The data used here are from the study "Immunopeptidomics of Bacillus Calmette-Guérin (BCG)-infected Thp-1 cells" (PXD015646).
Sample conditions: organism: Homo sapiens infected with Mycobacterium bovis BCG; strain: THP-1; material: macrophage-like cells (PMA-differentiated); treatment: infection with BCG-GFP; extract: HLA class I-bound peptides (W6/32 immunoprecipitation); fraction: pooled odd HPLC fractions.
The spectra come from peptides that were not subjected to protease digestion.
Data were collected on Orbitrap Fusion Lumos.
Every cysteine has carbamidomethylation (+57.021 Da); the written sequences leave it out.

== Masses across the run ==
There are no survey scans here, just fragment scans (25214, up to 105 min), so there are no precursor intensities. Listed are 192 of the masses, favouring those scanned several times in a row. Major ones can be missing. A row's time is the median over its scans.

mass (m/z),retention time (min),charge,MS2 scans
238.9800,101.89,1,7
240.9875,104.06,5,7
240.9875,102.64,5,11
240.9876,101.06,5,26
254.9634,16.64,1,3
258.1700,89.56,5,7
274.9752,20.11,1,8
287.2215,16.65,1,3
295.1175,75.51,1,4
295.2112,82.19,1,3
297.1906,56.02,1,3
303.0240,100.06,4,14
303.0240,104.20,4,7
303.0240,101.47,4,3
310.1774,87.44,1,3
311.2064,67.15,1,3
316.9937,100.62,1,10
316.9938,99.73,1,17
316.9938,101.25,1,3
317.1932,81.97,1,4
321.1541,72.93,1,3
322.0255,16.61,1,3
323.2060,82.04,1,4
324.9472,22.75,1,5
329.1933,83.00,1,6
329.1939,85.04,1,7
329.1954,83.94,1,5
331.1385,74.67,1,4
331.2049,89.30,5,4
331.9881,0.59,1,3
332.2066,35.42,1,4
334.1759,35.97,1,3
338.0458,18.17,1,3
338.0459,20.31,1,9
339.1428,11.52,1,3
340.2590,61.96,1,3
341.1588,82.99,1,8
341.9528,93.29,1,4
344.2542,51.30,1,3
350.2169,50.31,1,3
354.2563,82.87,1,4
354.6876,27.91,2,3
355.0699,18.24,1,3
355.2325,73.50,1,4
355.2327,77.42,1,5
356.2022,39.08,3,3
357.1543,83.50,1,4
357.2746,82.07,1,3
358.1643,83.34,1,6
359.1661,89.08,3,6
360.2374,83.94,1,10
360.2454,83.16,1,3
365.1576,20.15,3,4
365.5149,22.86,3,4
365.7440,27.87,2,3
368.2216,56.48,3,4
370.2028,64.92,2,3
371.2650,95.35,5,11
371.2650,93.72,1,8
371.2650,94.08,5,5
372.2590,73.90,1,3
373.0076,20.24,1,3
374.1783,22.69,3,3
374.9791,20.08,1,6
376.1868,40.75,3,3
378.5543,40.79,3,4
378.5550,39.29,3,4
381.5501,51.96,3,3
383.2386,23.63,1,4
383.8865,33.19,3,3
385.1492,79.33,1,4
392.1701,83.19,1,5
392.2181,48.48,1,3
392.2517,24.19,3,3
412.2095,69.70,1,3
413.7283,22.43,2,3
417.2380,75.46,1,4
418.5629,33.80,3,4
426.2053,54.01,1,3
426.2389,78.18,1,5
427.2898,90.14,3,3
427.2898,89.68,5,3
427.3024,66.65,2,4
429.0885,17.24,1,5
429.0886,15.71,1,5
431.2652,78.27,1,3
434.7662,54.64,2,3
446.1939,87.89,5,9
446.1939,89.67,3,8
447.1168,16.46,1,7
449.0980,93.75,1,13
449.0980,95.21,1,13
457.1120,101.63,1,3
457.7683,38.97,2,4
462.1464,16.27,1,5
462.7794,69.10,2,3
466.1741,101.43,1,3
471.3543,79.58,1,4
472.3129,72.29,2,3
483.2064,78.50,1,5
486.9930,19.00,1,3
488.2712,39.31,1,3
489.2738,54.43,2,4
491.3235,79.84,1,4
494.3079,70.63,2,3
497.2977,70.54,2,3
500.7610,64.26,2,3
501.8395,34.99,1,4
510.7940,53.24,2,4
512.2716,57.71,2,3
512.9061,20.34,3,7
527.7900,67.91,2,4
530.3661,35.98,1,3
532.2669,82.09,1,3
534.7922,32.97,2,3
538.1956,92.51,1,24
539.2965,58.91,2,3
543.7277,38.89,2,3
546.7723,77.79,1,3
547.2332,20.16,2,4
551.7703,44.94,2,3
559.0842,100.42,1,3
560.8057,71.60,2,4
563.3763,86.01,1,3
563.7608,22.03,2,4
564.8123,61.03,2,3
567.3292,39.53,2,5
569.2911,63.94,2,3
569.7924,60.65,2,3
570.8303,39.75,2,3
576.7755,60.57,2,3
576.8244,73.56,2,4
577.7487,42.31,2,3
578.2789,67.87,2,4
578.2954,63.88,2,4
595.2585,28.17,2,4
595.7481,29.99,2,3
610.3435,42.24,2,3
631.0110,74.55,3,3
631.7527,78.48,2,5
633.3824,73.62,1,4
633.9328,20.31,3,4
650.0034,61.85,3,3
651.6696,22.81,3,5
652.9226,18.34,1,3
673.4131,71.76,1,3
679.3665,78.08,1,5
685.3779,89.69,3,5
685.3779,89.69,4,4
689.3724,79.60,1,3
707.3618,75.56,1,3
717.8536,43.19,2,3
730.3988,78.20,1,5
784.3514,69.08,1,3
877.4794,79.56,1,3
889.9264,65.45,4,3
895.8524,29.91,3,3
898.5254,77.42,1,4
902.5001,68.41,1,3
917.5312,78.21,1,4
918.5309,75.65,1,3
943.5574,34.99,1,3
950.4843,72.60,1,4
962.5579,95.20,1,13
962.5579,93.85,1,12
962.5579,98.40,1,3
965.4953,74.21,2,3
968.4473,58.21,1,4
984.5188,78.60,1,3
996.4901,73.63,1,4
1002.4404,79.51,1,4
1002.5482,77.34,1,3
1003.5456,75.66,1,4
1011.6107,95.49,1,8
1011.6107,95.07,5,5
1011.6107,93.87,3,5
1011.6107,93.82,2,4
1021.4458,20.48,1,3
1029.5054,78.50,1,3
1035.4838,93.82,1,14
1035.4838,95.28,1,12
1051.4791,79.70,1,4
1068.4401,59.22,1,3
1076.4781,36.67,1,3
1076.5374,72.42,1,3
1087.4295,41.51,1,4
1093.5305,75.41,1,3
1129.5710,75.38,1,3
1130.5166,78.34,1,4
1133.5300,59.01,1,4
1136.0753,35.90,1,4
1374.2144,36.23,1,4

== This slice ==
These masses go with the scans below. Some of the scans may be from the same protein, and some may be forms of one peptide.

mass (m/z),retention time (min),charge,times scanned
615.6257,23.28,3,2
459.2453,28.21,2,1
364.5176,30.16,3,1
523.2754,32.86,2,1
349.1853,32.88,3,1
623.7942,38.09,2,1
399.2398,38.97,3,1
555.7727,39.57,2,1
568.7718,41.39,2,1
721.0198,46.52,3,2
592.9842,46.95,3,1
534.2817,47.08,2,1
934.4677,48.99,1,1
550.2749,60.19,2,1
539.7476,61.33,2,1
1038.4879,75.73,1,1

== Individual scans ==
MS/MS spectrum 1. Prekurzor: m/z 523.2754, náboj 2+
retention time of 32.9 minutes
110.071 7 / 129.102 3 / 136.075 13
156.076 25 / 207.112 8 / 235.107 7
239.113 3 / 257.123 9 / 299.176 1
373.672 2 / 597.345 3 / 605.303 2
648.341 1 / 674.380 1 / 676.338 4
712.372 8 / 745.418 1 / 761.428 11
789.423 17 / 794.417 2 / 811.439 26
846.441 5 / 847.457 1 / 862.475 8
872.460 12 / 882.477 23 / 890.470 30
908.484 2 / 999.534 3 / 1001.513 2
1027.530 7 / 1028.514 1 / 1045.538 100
Marked peaks: 156.076 y1, 257.123 y2, 597.345 y5, 299.176 y5^2, 712.372 y6, 811.439 y7, 882.477 y8, 235.107 b2, 605.303 b5, 676.338 b6, 789.423 b7, 890.470 b8, 239.113 y2-H2O, 794.417 y7-NH3, 872.460 b8-H2O, 207.112 a2, 648.341 a6, 761.428 a7, 862.475 a8, 1045.538 prec, 110.071 imm(H), 136.075 imm(Y)
Likeliest peptide: YAVDRAITH (prob. 99%)
Protein: Heterogeneous nuclear ribonucleoprotein L (HNRNPL, P14866, Homo sapiens)

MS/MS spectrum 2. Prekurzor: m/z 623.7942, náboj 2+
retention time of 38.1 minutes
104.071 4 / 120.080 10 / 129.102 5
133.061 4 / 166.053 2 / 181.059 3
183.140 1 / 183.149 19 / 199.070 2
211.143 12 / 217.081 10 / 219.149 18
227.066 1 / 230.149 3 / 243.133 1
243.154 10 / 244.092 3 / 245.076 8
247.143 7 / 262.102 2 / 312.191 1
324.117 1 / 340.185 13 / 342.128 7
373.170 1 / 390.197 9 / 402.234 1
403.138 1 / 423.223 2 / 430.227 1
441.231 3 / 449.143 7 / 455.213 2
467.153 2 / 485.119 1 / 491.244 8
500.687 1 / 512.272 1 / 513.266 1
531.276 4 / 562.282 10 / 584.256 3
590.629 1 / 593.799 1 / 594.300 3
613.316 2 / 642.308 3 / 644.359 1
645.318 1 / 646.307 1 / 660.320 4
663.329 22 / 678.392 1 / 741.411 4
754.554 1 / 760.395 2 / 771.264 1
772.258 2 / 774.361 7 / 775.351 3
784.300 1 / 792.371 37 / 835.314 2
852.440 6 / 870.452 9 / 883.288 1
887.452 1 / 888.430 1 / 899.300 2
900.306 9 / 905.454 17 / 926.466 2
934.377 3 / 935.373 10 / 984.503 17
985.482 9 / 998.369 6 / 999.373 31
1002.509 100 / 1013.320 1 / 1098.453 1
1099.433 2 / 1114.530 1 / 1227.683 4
Marked peaks: 133.061 y1, 262.102 y2, 390.197 y3, 491.244 y4, 562.282 y5, 663.329 y6, 792.371 y7, 905.454 y8, 1002.509 y9, 245.076 b2, 342.128 b3, 455.213 b4, 584.256 b5, 985.482 b9, 1114.530 b10, 244.092 y2-H2O, 373.170 y3-NH3, 645.318 y6-H2O, 646.307 y6-NH3, 774.361 y7-H2O, 775.351 y7-NH3, 887.452 y8-H2O, 888.430 y8-NH3, 984.503 y9-H2O, 227.066 b2-H2O, 324.117 b3-H2O, 217.081 a2, 183.149 internal PL-CO, 211.143 internal PL, 230.149 internal TK, 243.133 internal LE, 340.185 internal EPL, 402.234 internal TATK, 430.227 internal ATKE, 441.231 internal PLET, 512.272 internal PLETA, 613.316 internal PLETAT
Likeliest peptide: DEPLETATKEN (prob. 99%)
Protein: Erlin-2 (ERLIN2, O94905, Homo sapiens)

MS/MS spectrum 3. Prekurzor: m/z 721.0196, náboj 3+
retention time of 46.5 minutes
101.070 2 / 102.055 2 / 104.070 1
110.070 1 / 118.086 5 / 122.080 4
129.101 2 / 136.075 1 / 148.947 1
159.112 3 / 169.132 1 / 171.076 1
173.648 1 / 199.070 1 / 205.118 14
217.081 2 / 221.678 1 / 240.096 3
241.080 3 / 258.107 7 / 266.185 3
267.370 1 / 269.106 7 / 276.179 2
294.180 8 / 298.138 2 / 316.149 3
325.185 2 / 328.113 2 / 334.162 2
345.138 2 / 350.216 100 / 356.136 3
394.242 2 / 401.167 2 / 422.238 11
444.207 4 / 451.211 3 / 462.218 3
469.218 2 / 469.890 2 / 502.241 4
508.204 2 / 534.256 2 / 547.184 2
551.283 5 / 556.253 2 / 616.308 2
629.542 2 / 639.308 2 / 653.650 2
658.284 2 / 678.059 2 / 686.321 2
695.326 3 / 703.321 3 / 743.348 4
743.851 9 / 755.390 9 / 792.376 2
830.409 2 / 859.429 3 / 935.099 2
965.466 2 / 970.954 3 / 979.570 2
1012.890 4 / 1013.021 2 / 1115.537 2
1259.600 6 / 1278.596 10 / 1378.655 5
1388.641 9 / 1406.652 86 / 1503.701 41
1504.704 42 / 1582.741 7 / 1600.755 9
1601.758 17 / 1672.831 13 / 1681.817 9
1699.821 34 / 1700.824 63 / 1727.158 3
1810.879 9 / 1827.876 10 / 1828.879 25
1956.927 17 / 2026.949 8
Marked peaks: 118.086 y1, 205.118 y2, 334.162 y3, 462.218 y4, 755.390 y7, 639.308 b12^2, 1406.652 b13, 1503.701 b14, 1600.755 b15, 1699.821 b16, 1827.876 b17, 1956.927 b18, 316.149 y3-H2O, 444.207 y4-H2O, 1259.600 b12-H2O, 1388.641 b13-H2O, 743.348 b14-H2O^2, 1582.741 b15-H2O, 1681.817 b16-H2O, 102.055 a1, 1378.655 a13, 199.070 internal ES-H2O, 217.081 internal ES, 240.096 internal QE-H2O, 258.107 internal QE, 294.180 internal PPV, 325.185 internal PVQ, 345.138 internal QES, 422.238 internal PPVQ, 551.283 internal PPVQE, 101.070 imm(Q), 136.075 imm(Y), 1504.704 b14 isotope, 1601.758 b15 isotope, 1700.824 b16 isotope
Likeliest peptide: ETGAKVERADGYEPPVQESV (prob. 90%)
Protein: Small ribosomal subunit protein eS1 (RPS3A, P61247, Homo sapiens)

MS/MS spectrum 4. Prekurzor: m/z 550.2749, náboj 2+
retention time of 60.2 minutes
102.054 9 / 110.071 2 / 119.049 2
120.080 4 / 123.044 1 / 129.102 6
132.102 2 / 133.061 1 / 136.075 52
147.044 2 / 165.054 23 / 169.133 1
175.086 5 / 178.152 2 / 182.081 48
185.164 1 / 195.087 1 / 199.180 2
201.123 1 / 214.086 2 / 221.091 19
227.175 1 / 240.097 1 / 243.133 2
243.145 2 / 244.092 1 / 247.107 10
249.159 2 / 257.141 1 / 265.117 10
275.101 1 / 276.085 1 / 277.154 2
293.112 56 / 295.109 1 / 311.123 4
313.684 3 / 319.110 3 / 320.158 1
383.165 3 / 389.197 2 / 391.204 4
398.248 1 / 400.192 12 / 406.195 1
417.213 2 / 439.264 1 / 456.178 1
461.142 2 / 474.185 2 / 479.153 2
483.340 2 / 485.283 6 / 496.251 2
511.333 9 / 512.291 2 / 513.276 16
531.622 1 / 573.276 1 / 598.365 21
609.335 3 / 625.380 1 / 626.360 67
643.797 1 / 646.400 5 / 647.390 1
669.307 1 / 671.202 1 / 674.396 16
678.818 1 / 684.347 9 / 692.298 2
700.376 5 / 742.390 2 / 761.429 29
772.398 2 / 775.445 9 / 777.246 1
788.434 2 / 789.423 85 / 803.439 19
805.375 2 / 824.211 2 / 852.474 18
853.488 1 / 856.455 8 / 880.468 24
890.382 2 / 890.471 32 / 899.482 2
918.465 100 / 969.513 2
Marked peaks: 182.081 y1, 311.123 y2, 474.185 y3, 856.455 y6, 244.092 b2, 400.192 b3, 513.276 b4, 257.141 b4^2, 626.360 b5, 313.684 b5^2, 789.423 b6, 918.465 b7, 293.112 y2-H2O, 456.178 y3-H2O, 383.165 b3-NH3, 496.251 b4-NH3, 609.335 b5-NH3, 772.398 b6-NH3, 485.283 a4, 598.365 a5, 761.429 a6, 890.471 a7, 199.180 internal IL-CO, 227.175 internal IL, 249.159 internal LY-CO, 277.154 internal LY, 398.248 internal QRI, 406.195 internal LYE, 511.333 internal QRIL, 102.054 imm(E), 136.075 imm(Y)
Likeliest peptide: DQRILYEY (prob. 99%)
Protein: Neurofibromin (NF1, P21359, Homo sapiens)

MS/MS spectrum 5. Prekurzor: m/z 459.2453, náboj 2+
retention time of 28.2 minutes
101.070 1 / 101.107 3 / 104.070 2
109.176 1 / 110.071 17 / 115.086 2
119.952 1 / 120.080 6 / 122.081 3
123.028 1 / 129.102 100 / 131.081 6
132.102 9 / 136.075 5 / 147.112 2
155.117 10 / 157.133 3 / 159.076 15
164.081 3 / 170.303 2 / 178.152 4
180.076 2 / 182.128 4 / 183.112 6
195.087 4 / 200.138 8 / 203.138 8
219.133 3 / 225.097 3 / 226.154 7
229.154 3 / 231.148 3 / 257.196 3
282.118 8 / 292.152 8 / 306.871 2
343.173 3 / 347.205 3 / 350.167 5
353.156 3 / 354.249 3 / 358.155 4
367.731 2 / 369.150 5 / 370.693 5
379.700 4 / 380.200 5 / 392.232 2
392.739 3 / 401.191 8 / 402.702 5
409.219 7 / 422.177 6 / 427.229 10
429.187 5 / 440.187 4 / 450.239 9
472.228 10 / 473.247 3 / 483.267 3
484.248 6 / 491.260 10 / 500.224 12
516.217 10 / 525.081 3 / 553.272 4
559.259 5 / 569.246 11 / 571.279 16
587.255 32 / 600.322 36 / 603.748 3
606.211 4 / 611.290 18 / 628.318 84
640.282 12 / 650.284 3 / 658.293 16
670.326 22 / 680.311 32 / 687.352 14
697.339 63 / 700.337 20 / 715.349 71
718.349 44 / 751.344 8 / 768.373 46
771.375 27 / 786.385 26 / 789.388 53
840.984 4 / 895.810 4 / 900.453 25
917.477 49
Marked peaks: 132.102 y1, 203.138 y2, 427.229 y4, 484.248 y5, 571.279 y6, 718.349 y7, 789.388 y8, 200.138 b2, 347.205 b3, 491.260 b5, 628.318 b6, 715.349 b7, 786.385 b8, 409.219 y4-H2O, 553.272 y6-H2O, 700.337 y7-H2O, 771.375 y8-H2O, 182.128 b2-H2O, 183.112 b2-NH3, 473.247 b5-H2O, 611.290 b6-NH3, 697.339 b7-H2O, 768.373 b8-H2O, 101.107 a1, 600.322 a6, 687.352 a7, 450.239 prec-H2O^2, 917.477 prec, 131.081 internal SA-CO, 159.076 internal SA, 195.087 internal GH, 225.097 internal HS, 282.118 internal SGH, 353.156 internal GHSA, 369.150 internal SGHS, 429.187 internal FSGH, 110.071 imm(H), 120.080 imm(F)
Likeliest peptide: KAFSGHSAL (prob. 99%)
Protein: Zinc finger protein 606 (ZNF606, Q8WXB4, Homo sapiens)

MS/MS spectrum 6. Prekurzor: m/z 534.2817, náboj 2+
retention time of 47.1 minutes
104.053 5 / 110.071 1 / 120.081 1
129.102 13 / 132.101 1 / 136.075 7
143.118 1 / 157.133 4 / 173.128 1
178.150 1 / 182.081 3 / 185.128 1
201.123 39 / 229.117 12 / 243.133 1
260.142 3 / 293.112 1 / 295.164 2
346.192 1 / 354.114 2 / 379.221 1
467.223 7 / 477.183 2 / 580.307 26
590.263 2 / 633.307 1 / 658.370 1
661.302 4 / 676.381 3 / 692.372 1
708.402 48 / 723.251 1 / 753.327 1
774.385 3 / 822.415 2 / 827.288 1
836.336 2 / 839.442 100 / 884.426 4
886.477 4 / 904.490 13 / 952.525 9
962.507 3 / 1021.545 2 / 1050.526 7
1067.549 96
Marked peaks: 182.081 y1, 467.223 y3, 580.307 y4, 708.402 y5, 839.442 y6, 952.525 y7, 229.117 b2, 379.221 b6^2, 886.477 b7, 293.112 y2-H2O, 346.192 y5-NH3^2, 822.415 y6-NH3, 201.123 a2, 1067.549 prec, 260.142 internal MK, 104.053 imm(M), 136.075 imm(Y)
Likeliest peptide: DIMKIREY (prob. 99%)
Protein: Spindle and kinetochore-associated protein 3 (SKA3, Q8IX90, Homo sapiens)

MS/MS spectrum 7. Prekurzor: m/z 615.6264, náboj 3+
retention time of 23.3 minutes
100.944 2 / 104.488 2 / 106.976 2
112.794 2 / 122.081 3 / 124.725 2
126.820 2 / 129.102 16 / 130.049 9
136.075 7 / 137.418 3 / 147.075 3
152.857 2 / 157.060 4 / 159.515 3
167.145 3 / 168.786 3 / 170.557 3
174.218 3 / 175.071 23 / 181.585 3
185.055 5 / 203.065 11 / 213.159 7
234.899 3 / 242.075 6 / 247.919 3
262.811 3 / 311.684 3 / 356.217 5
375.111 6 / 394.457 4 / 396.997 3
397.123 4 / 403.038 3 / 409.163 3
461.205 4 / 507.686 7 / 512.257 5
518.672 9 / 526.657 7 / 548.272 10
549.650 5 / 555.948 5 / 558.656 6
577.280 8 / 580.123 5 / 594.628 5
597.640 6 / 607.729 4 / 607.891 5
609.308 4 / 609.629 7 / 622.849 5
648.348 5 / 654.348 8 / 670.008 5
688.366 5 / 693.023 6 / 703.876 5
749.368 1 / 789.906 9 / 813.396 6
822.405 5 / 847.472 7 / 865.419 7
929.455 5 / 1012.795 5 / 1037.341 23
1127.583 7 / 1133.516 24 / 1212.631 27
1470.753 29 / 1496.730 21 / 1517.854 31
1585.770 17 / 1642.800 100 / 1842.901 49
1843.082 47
Marked peaks: 147.075 y1, 648.348 y5, 847.472 y7, 654.348 y11^2, 1470.753 y12, 1585.770 y13, 1642.800 y14, 548.272 y14^3, 865.419 y15^2, 577.280 y15^3, 203.065 b2, 375.111 b4, 130.049 y1-NH3, 813.396 y14-NH3^2, 185.055 b2-H2O, 242.075 b3-H2O, 1133.516 b11-CH4SO, 175.071 a2, 609.629 prec-H2O^3, 136.075 imm(Y)
Likeliest peptide: DSGDYNM[Oxidation]AKAKMKNKQ (prob. 99%)
Protein: Alpha-endosulfine (ENSA, O43768, Homo sapiens) (or a close relative)

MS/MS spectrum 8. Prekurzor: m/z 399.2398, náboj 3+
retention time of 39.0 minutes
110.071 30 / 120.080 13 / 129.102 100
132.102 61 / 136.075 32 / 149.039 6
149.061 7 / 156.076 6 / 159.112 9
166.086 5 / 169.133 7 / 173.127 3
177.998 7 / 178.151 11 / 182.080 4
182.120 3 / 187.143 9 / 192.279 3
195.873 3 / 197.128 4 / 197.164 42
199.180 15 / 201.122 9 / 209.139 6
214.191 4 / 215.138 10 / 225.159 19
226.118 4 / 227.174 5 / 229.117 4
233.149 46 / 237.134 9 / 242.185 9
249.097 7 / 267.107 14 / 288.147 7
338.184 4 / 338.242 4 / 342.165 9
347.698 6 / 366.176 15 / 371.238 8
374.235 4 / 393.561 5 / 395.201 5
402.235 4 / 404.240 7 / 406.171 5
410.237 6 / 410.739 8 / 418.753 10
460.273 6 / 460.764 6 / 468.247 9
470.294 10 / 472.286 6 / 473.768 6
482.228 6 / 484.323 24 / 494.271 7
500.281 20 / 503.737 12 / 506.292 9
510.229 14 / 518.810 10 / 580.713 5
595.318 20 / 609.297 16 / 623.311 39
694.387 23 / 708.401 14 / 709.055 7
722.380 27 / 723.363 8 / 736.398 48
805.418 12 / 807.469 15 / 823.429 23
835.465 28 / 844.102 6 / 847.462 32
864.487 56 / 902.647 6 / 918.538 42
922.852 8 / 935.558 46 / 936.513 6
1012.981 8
Marked peaks: 132.102 y1, 494.271 b4, 609.297 b5, 722.380 b6, 835.465 b7, 936.513 b8, 242.185 y2-H2O, 694.387 a6, 807.469 a7, 393.561 prec-NH3^3, 110.071 imm(H)
Likeliest peptide: KHVEDLLTKL (prob. 80%)

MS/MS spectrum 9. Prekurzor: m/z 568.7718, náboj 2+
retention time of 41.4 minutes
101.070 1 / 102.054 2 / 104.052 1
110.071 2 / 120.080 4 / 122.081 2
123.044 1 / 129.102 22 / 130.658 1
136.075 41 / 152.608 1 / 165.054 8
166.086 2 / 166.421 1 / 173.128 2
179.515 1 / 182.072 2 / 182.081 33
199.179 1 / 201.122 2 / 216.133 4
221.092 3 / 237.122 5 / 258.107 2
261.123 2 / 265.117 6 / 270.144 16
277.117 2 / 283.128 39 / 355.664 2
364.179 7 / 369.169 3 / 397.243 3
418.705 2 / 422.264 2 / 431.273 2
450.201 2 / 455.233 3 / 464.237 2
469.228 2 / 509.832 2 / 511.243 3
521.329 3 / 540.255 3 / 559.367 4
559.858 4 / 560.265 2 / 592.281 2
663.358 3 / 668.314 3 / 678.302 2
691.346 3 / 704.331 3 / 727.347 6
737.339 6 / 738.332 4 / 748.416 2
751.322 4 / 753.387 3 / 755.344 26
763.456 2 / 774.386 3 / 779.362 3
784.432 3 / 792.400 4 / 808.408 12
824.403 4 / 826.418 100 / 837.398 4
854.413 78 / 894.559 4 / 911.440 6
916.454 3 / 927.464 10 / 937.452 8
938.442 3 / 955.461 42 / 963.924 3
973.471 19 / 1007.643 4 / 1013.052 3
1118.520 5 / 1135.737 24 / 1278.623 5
Marked peaks: 182.081 y1, 283.128 y2, 469.228 y4, 753.387 y6, 916.454 y7, 973.471 y8, 221.092 b2, 540.255 b4, 668.314 b5, 755.344 b6, 854.413 b7, 955.461 b8, 265.117 y2-H2O, 737.339 b6-H2O, 369.169 b6-H2O^2, 418.705 b7-H2O^2, 937.452 b8-H2O, 938.442 b8-NH3, 727.347 a6, 826.418 a7, 927.464 a8, 173.128 internal VT-CO, 201.122 internal VT, 101.070 imm(Q), 136.075 imm(Y)
Likeliest peptide: YGYRQSVTY (prob. 99%)
Protein: Complement decay-accelerating factor (CD55, P08174, Homo sapiens)

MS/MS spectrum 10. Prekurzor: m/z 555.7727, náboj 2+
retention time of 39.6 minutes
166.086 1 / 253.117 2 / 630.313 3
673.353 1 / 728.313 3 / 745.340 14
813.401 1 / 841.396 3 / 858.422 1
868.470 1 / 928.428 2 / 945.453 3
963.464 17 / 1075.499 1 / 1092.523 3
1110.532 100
Marked peaks: 166.086 y1, 253.117 y2, 630.313 b5, 745.340 b6, 858.422 b7, 945.453 b8, 728.313 b6-NH3, 841.396 b7-NH3, 928.428 b8-NH3, 1110.532 prec
Likeliest peptide: MARRDDLSF (prob. 98%)
Protein: Neurofibromin (NF1, P21359, Homo sapiens)

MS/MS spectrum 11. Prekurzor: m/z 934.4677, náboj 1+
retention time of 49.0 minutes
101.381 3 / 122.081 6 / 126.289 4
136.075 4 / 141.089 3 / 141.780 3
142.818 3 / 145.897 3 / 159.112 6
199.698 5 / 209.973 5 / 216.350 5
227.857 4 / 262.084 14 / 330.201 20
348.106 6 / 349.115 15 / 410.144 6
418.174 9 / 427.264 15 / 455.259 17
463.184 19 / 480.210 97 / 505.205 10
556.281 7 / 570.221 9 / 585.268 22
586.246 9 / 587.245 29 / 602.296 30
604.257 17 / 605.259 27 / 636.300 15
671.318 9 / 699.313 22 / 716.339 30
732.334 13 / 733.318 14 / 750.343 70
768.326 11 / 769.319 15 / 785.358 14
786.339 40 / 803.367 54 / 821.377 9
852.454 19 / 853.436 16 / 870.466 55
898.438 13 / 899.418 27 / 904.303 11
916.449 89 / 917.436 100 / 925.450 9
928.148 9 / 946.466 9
Marked peaks: 480.210 y4, 636.300 y6, 750.343 y7, 821.377 y8, 455.259 b5, 602.296 b6, 716.339 b7, 803.367 b8, 463.184 y4-NH3, 732.334 y7-H2O, 733.318 y7-NH3, 585.268 b6-NH3, 699.313 b7-NH3, 785.358 b8-H2O, 786.339 b8-NH3, 427.264 a5, 870.466 prec-CH4SO, 916.449 prec-H2O, 917.436 prec-NH3, 262.084 internal M[Oxidation]N, 349.115 internal M[Oxidation]NS, 418.174 internal NGVM[Oxidation]
Likeliest peptide: LANGVM[Oxidation]NSL (prob. 99%)
Protein: ADP-ribosylation factor GTPase-activating protein 2 (ARFGAP2, Q8N6H7, Homo sapiens)

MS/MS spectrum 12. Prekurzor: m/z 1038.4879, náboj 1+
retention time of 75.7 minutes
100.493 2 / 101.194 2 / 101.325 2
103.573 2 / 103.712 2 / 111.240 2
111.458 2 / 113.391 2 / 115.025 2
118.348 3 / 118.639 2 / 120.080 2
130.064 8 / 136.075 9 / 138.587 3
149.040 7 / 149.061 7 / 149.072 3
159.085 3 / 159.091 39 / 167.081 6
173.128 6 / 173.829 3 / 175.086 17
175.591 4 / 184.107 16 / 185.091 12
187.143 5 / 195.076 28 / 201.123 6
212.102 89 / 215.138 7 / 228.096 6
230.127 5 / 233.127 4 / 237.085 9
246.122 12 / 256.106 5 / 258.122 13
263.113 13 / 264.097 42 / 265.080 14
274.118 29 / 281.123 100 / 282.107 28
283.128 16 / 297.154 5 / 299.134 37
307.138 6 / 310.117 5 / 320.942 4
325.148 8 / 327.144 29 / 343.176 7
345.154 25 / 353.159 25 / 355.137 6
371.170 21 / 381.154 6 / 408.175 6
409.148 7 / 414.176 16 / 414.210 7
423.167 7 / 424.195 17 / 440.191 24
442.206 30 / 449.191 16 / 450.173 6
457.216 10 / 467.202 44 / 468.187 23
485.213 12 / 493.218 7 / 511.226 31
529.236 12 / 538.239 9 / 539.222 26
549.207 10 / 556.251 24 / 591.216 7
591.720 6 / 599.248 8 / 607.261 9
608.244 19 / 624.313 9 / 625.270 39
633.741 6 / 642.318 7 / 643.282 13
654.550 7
Marked peaks: 283.128 y2, 212.102 b2, 299.134 b3, 485.213 b4, 556.251 b5, 643.282 b6, 467.202 b4-H2O, 468.187 b4-NH3, 538.239 b5-H2O, 539.222 b5-NH3, 625.270 b6-H2O, 184.107 a2, 457.216 a4, 327.144 internal SWA-H2O, 345.154 internal SWA, 353.159 internal PSW-H2O, 371.170 internal PSW, 442.206 internal PSWA, 529.236 internal PSWAS, 642.318 internal PSWASI, 136.075 imm(Y), 159.091 imm(W)
Likeliest peptide: NPSWASITY (prob. 99%)
Protein: ADP-ribosylation factor GTPase-activating protein 2 (ARFGAP2, Q8N6H7, Homo sapiens) (or a close relative)

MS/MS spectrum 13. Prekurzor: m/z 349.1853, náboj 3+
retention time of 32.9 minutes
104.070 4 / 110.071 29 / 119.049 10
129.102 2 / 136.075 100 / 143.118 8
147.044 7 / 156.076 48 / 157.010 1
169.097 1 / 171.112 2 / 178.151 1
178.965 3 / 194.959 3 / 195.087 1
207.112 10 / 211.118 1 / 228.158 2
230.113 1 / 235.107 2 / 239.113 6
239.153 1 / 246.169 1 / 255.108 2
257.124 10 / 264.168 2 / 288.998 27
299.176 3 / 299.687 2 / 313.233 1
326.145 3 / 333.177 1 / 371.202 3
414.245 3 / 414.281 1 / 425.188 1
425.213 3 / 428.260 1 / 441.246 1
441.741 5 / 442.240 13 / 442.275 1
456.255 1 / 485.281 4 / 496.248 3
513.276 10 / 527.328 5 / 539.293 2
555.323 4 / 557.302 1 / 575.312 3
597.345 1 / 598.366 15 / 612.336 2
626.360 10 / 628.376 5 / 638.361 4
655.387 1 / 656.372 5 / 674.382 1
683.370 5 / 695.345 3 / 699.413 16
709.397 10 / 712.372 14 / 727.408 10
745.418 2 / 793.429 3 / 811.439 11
The same neutral mass as scan 1, at another charge and at about the same time. The peaks in common include scan 1's b2, y1, y2, y5, y5^2, y6 and y7.
Marked peaks: 156.076 y1, 257.124 y2, 441.246 y4, 597.345 y5, 299.176 y5^2, 712.372 y6, 811.439 y7, 441.741 y8^2, 235.107 b2, 239.113 y2-H2O, 695.345 y6-NH3, 793.429 y7-H2O, 207.112 a2, 143.118 internal AV-CO, 171.112 internal AV, 371.202 internal VDR, 442.240 internal AVDR, 442.275 internal RAIT, 456.255 internal DRAI, 110.071 imm(H), 136.075 imm(Y)
Likeliest peptide: YAVDRAITH (prob. 99%)
Protein: Heterogeneous nuclear ribonucleoprotein L (HNRNPL, P14866, Homo sapiens)

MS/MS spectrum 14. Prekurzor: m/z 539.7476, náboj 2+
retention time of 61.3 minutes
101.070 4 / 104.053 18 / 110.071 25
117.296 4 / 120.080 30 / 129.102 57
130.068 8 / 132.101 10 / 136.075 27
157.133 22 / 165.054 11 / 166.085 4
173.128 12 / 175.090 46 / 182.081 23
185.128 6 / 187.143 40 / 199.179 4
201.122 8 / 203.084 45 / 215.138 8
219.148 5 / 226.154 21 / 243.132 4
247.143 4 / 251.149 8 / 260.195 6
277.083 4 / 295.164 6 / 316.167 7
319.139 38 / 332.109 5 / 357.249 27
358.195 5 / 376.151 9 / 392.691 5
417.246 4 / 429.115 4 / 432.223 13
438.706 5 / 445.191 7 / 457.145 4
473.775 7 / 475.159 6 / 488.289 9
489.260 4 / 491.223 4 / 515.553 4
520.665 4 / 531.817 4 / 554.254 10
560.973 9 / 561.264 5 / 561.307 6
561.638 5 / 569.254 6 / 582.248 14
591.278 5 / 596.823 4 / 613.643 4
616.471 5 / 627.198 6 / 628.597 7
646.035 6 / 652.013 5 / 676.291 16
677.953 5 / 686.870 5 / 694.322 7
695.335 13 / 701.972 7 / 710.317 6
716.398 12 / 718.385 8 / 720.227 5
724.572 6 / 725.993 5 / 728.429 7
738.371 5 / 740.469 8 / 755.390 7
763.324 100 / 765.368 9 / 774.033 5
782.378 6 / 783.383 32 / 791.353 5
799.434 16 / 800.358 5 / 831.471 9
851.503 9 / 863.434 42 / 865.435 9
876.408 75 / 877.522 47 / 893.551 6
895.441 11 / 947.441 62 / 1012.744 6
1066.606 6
Marked peaks: 182.081 y1, 319.139 y2, 432.223 y3, 561.264 y4, 676.291 y5, 763.324 y6, 876.408 y7, 438.706 y7^2, 947.441 y8, 203.084 b2, 316.167 b3, 175.090 a2, 332.109 internal SDE, 445.191 internal ISDE, 104.053 imm(M), 110.071 imm(H), 136.075 imm(Y)
Likeliest peptide: MAISDELHY (prob. 99%)
Protein: Vacuolar protein sorting-associated protein 35 (VPS35, Q96QK1, Homo sapiens)
Apparently also in the isolation window: TLM[Oxidation]EVMPKI (2+), giving 132.101 y1, 215.138 b2, 260.195 y2, 357.249 y3, 488.289 y4, 716.398 y6, 863.434 y7

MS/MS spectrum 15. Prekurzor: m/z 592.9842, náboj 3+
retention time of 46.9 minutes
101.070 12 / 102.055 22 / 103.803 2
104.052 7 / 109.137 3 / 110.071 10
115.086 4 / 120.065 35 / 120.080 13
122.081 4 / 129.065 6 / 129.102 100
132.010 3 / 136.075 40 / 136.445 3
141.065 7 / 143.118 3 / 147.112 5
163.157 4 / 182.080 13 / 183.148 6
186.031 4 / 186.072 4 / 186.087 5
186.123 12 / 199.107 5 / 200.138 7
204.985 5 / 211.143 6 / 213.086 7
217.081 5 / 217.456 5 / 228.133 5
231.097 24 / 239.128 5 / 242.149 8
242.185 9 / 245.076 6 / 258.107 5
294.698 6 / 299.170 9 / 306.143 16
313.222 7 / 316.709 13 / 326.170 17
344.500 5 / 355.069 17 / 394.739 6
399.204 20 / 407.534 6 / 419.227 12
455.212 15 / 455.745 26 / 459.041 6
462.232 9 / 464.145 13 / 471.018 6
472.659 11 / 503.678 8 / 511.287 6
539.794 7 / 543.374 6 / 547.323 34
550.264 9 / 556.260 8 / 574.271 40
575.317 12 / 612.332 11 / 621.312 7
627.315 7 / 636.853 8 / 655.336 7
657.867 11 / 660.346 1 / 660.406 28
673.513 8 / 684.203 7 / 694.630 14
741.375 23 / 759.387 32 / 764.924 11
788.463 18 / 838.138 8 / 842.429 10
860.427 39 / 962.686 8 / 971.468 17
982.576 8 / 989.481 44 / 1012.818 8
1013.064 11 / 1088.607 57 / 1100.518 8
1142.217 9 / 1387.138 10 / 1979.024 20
Marked peaks: 120.065 y1, 574.271 y5, 759.387 y7, 860.427 y8, 989.481 y9, 242.185 b2, 313.222 b3, 547.323 b5, 660.406 b6, 788.463 b7, 394.739 b7^2, 764.924 b14^2, 102.055 y1-H2O, 231.097 y2-H2O, 556.260 y5-H2O, 741.375 y7-H2O, 842.429 y8-H2O, 971.468 y9-H2O, 1100.518 y10-NH3, 550.264 y10-H2O^2, 306.143 internal AAY, 326.170 internal PLD, 419.227 internal AAYL, 455.212 internal PLDE, 101.070 imm(Q), 136.075 imm(Y)
Likeliest peptide: IKAAYLQETGKPLDET (prob. 99%)
Protein: Annexin A1 (ANXA1, P04083, Homo sapiens)

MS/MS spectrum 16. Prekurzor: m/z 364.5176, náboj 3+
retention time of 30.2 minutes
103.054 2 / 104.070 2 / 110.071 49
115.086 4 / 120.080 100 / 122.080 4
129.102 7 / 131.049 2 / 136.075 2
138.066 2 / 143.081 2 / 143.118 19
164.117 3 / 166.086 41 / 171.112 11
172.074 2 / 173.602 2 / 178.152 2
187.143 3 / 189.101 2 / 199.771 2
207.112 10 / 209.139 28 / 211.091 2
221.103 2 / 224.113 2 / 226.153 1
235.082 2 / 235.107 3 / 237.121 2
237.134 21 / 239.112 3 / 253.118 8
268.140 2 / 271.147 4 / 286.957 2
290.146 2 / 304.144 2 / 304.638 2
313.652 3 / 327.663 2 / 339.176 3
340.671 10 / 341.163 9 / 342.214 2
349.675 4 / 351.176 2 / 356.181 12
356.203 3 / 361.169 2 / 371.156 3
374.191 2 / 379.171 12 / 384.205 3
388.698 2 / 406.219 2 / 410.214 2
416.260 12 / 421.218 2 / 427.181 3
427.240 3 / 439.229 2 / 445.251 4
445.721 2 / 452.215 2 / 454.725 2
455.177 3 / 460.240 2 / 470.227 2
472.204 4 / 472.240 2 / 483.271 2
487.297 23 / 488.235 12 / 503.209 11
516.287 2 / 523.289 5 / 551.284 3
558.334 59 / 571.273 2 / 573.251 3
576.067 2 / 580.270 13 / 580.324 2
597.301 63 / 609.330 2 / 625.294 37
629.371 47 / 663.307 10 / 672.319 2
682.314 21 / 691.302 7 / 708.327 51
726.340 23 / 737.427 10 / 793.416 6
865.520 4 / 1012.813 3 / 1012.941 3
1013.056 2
Marked peaks: 166.086 y1, 253.118 y2, 237.134 b2, 374.191 b3, 488.235 b4, 625.294 b5, 726.340 b6, 235.107 y2-H2O, 356.181 b3-H2O, 470.227 b4-H2O, 304.144 b5-H2O^2, 304.638 b5-NH3^2, 708.327 b6-H2O, 454.725 b8-H2O^2, 209.139 a2, 460.240 a4, 597.301 a5, 221.103 internal HT-H2O, 239.112 internal HT, 351.176 internal VHN, 439.229 internal HTLS, 110.071 imm(H), 120.080 imm(F)
Likeliest peptide: HVHNHTLSF (prob. 99%)
Protein: Phosphatidylinositide phosphatase SAC2 (INPP5F, Q9Y2H2, Homo sapiens)

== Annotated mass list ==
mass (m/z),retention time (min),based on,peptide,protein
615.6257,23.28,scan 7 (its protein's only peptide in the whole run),DSGDYNM[Oxidation]AKAKMKNKQ,ENSA (or a close relative) (rests on one peptide)
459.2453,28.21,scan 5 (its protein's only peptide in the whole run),KAFSGHSAL,ZNF606 (rests on one peptide)
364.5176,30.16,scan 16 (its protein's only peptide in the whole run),HVHNHTLSF,INPP5F (rests on one peptide)
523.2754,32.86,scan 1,YAVDRAITH,HNRNPL
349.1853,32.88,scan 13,YAVDRAITH,HNRNPL
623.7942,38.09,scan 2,DEPLETATKEN,ERLIN2
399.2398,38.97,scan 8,KHVEDLLTKL (uncertain),-
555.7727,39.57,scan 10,MARRDDLSF,NF1
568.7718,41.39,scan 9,YGYRQSVTY,CD55
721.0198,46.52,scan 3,ETGAKVERADGYEPPVQESV,RPS3A
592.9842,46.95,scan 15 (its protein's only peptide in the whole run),IKAAYLQETGKPLDET,ANXA1 (rests on one peptide)
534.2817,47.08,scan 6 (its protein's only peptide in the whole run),DIMKIREY,SKA3 (rests on one peptide)
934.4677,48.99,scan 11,LANGVM[Oxidation]NSL,ARFGAP2
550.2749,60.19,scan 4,DQRILYEY,NF1
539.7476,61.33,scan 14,MAISDELHY,VPS35
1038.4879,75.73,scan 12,NPSWASITY,ARFGAP2 (or a close relative)

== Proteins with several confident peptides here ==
- Scans 4 and 10: 2 peptides of Neurofibromin (NF1, P21359, Homo sapiens). These scans cover residues 1023-1031 and 2635-2642 of its 2839 residues.
- Scans 11 and 12: 2 peptides of ADP-ribosylation factor GTPase-activating protein 2 (ARFGAP2, Q8N6H7, Homo sapiens). These scans cover residues 33-41 and 506-514 of its 521 residues. 1 of the peptides could also come from a close relative.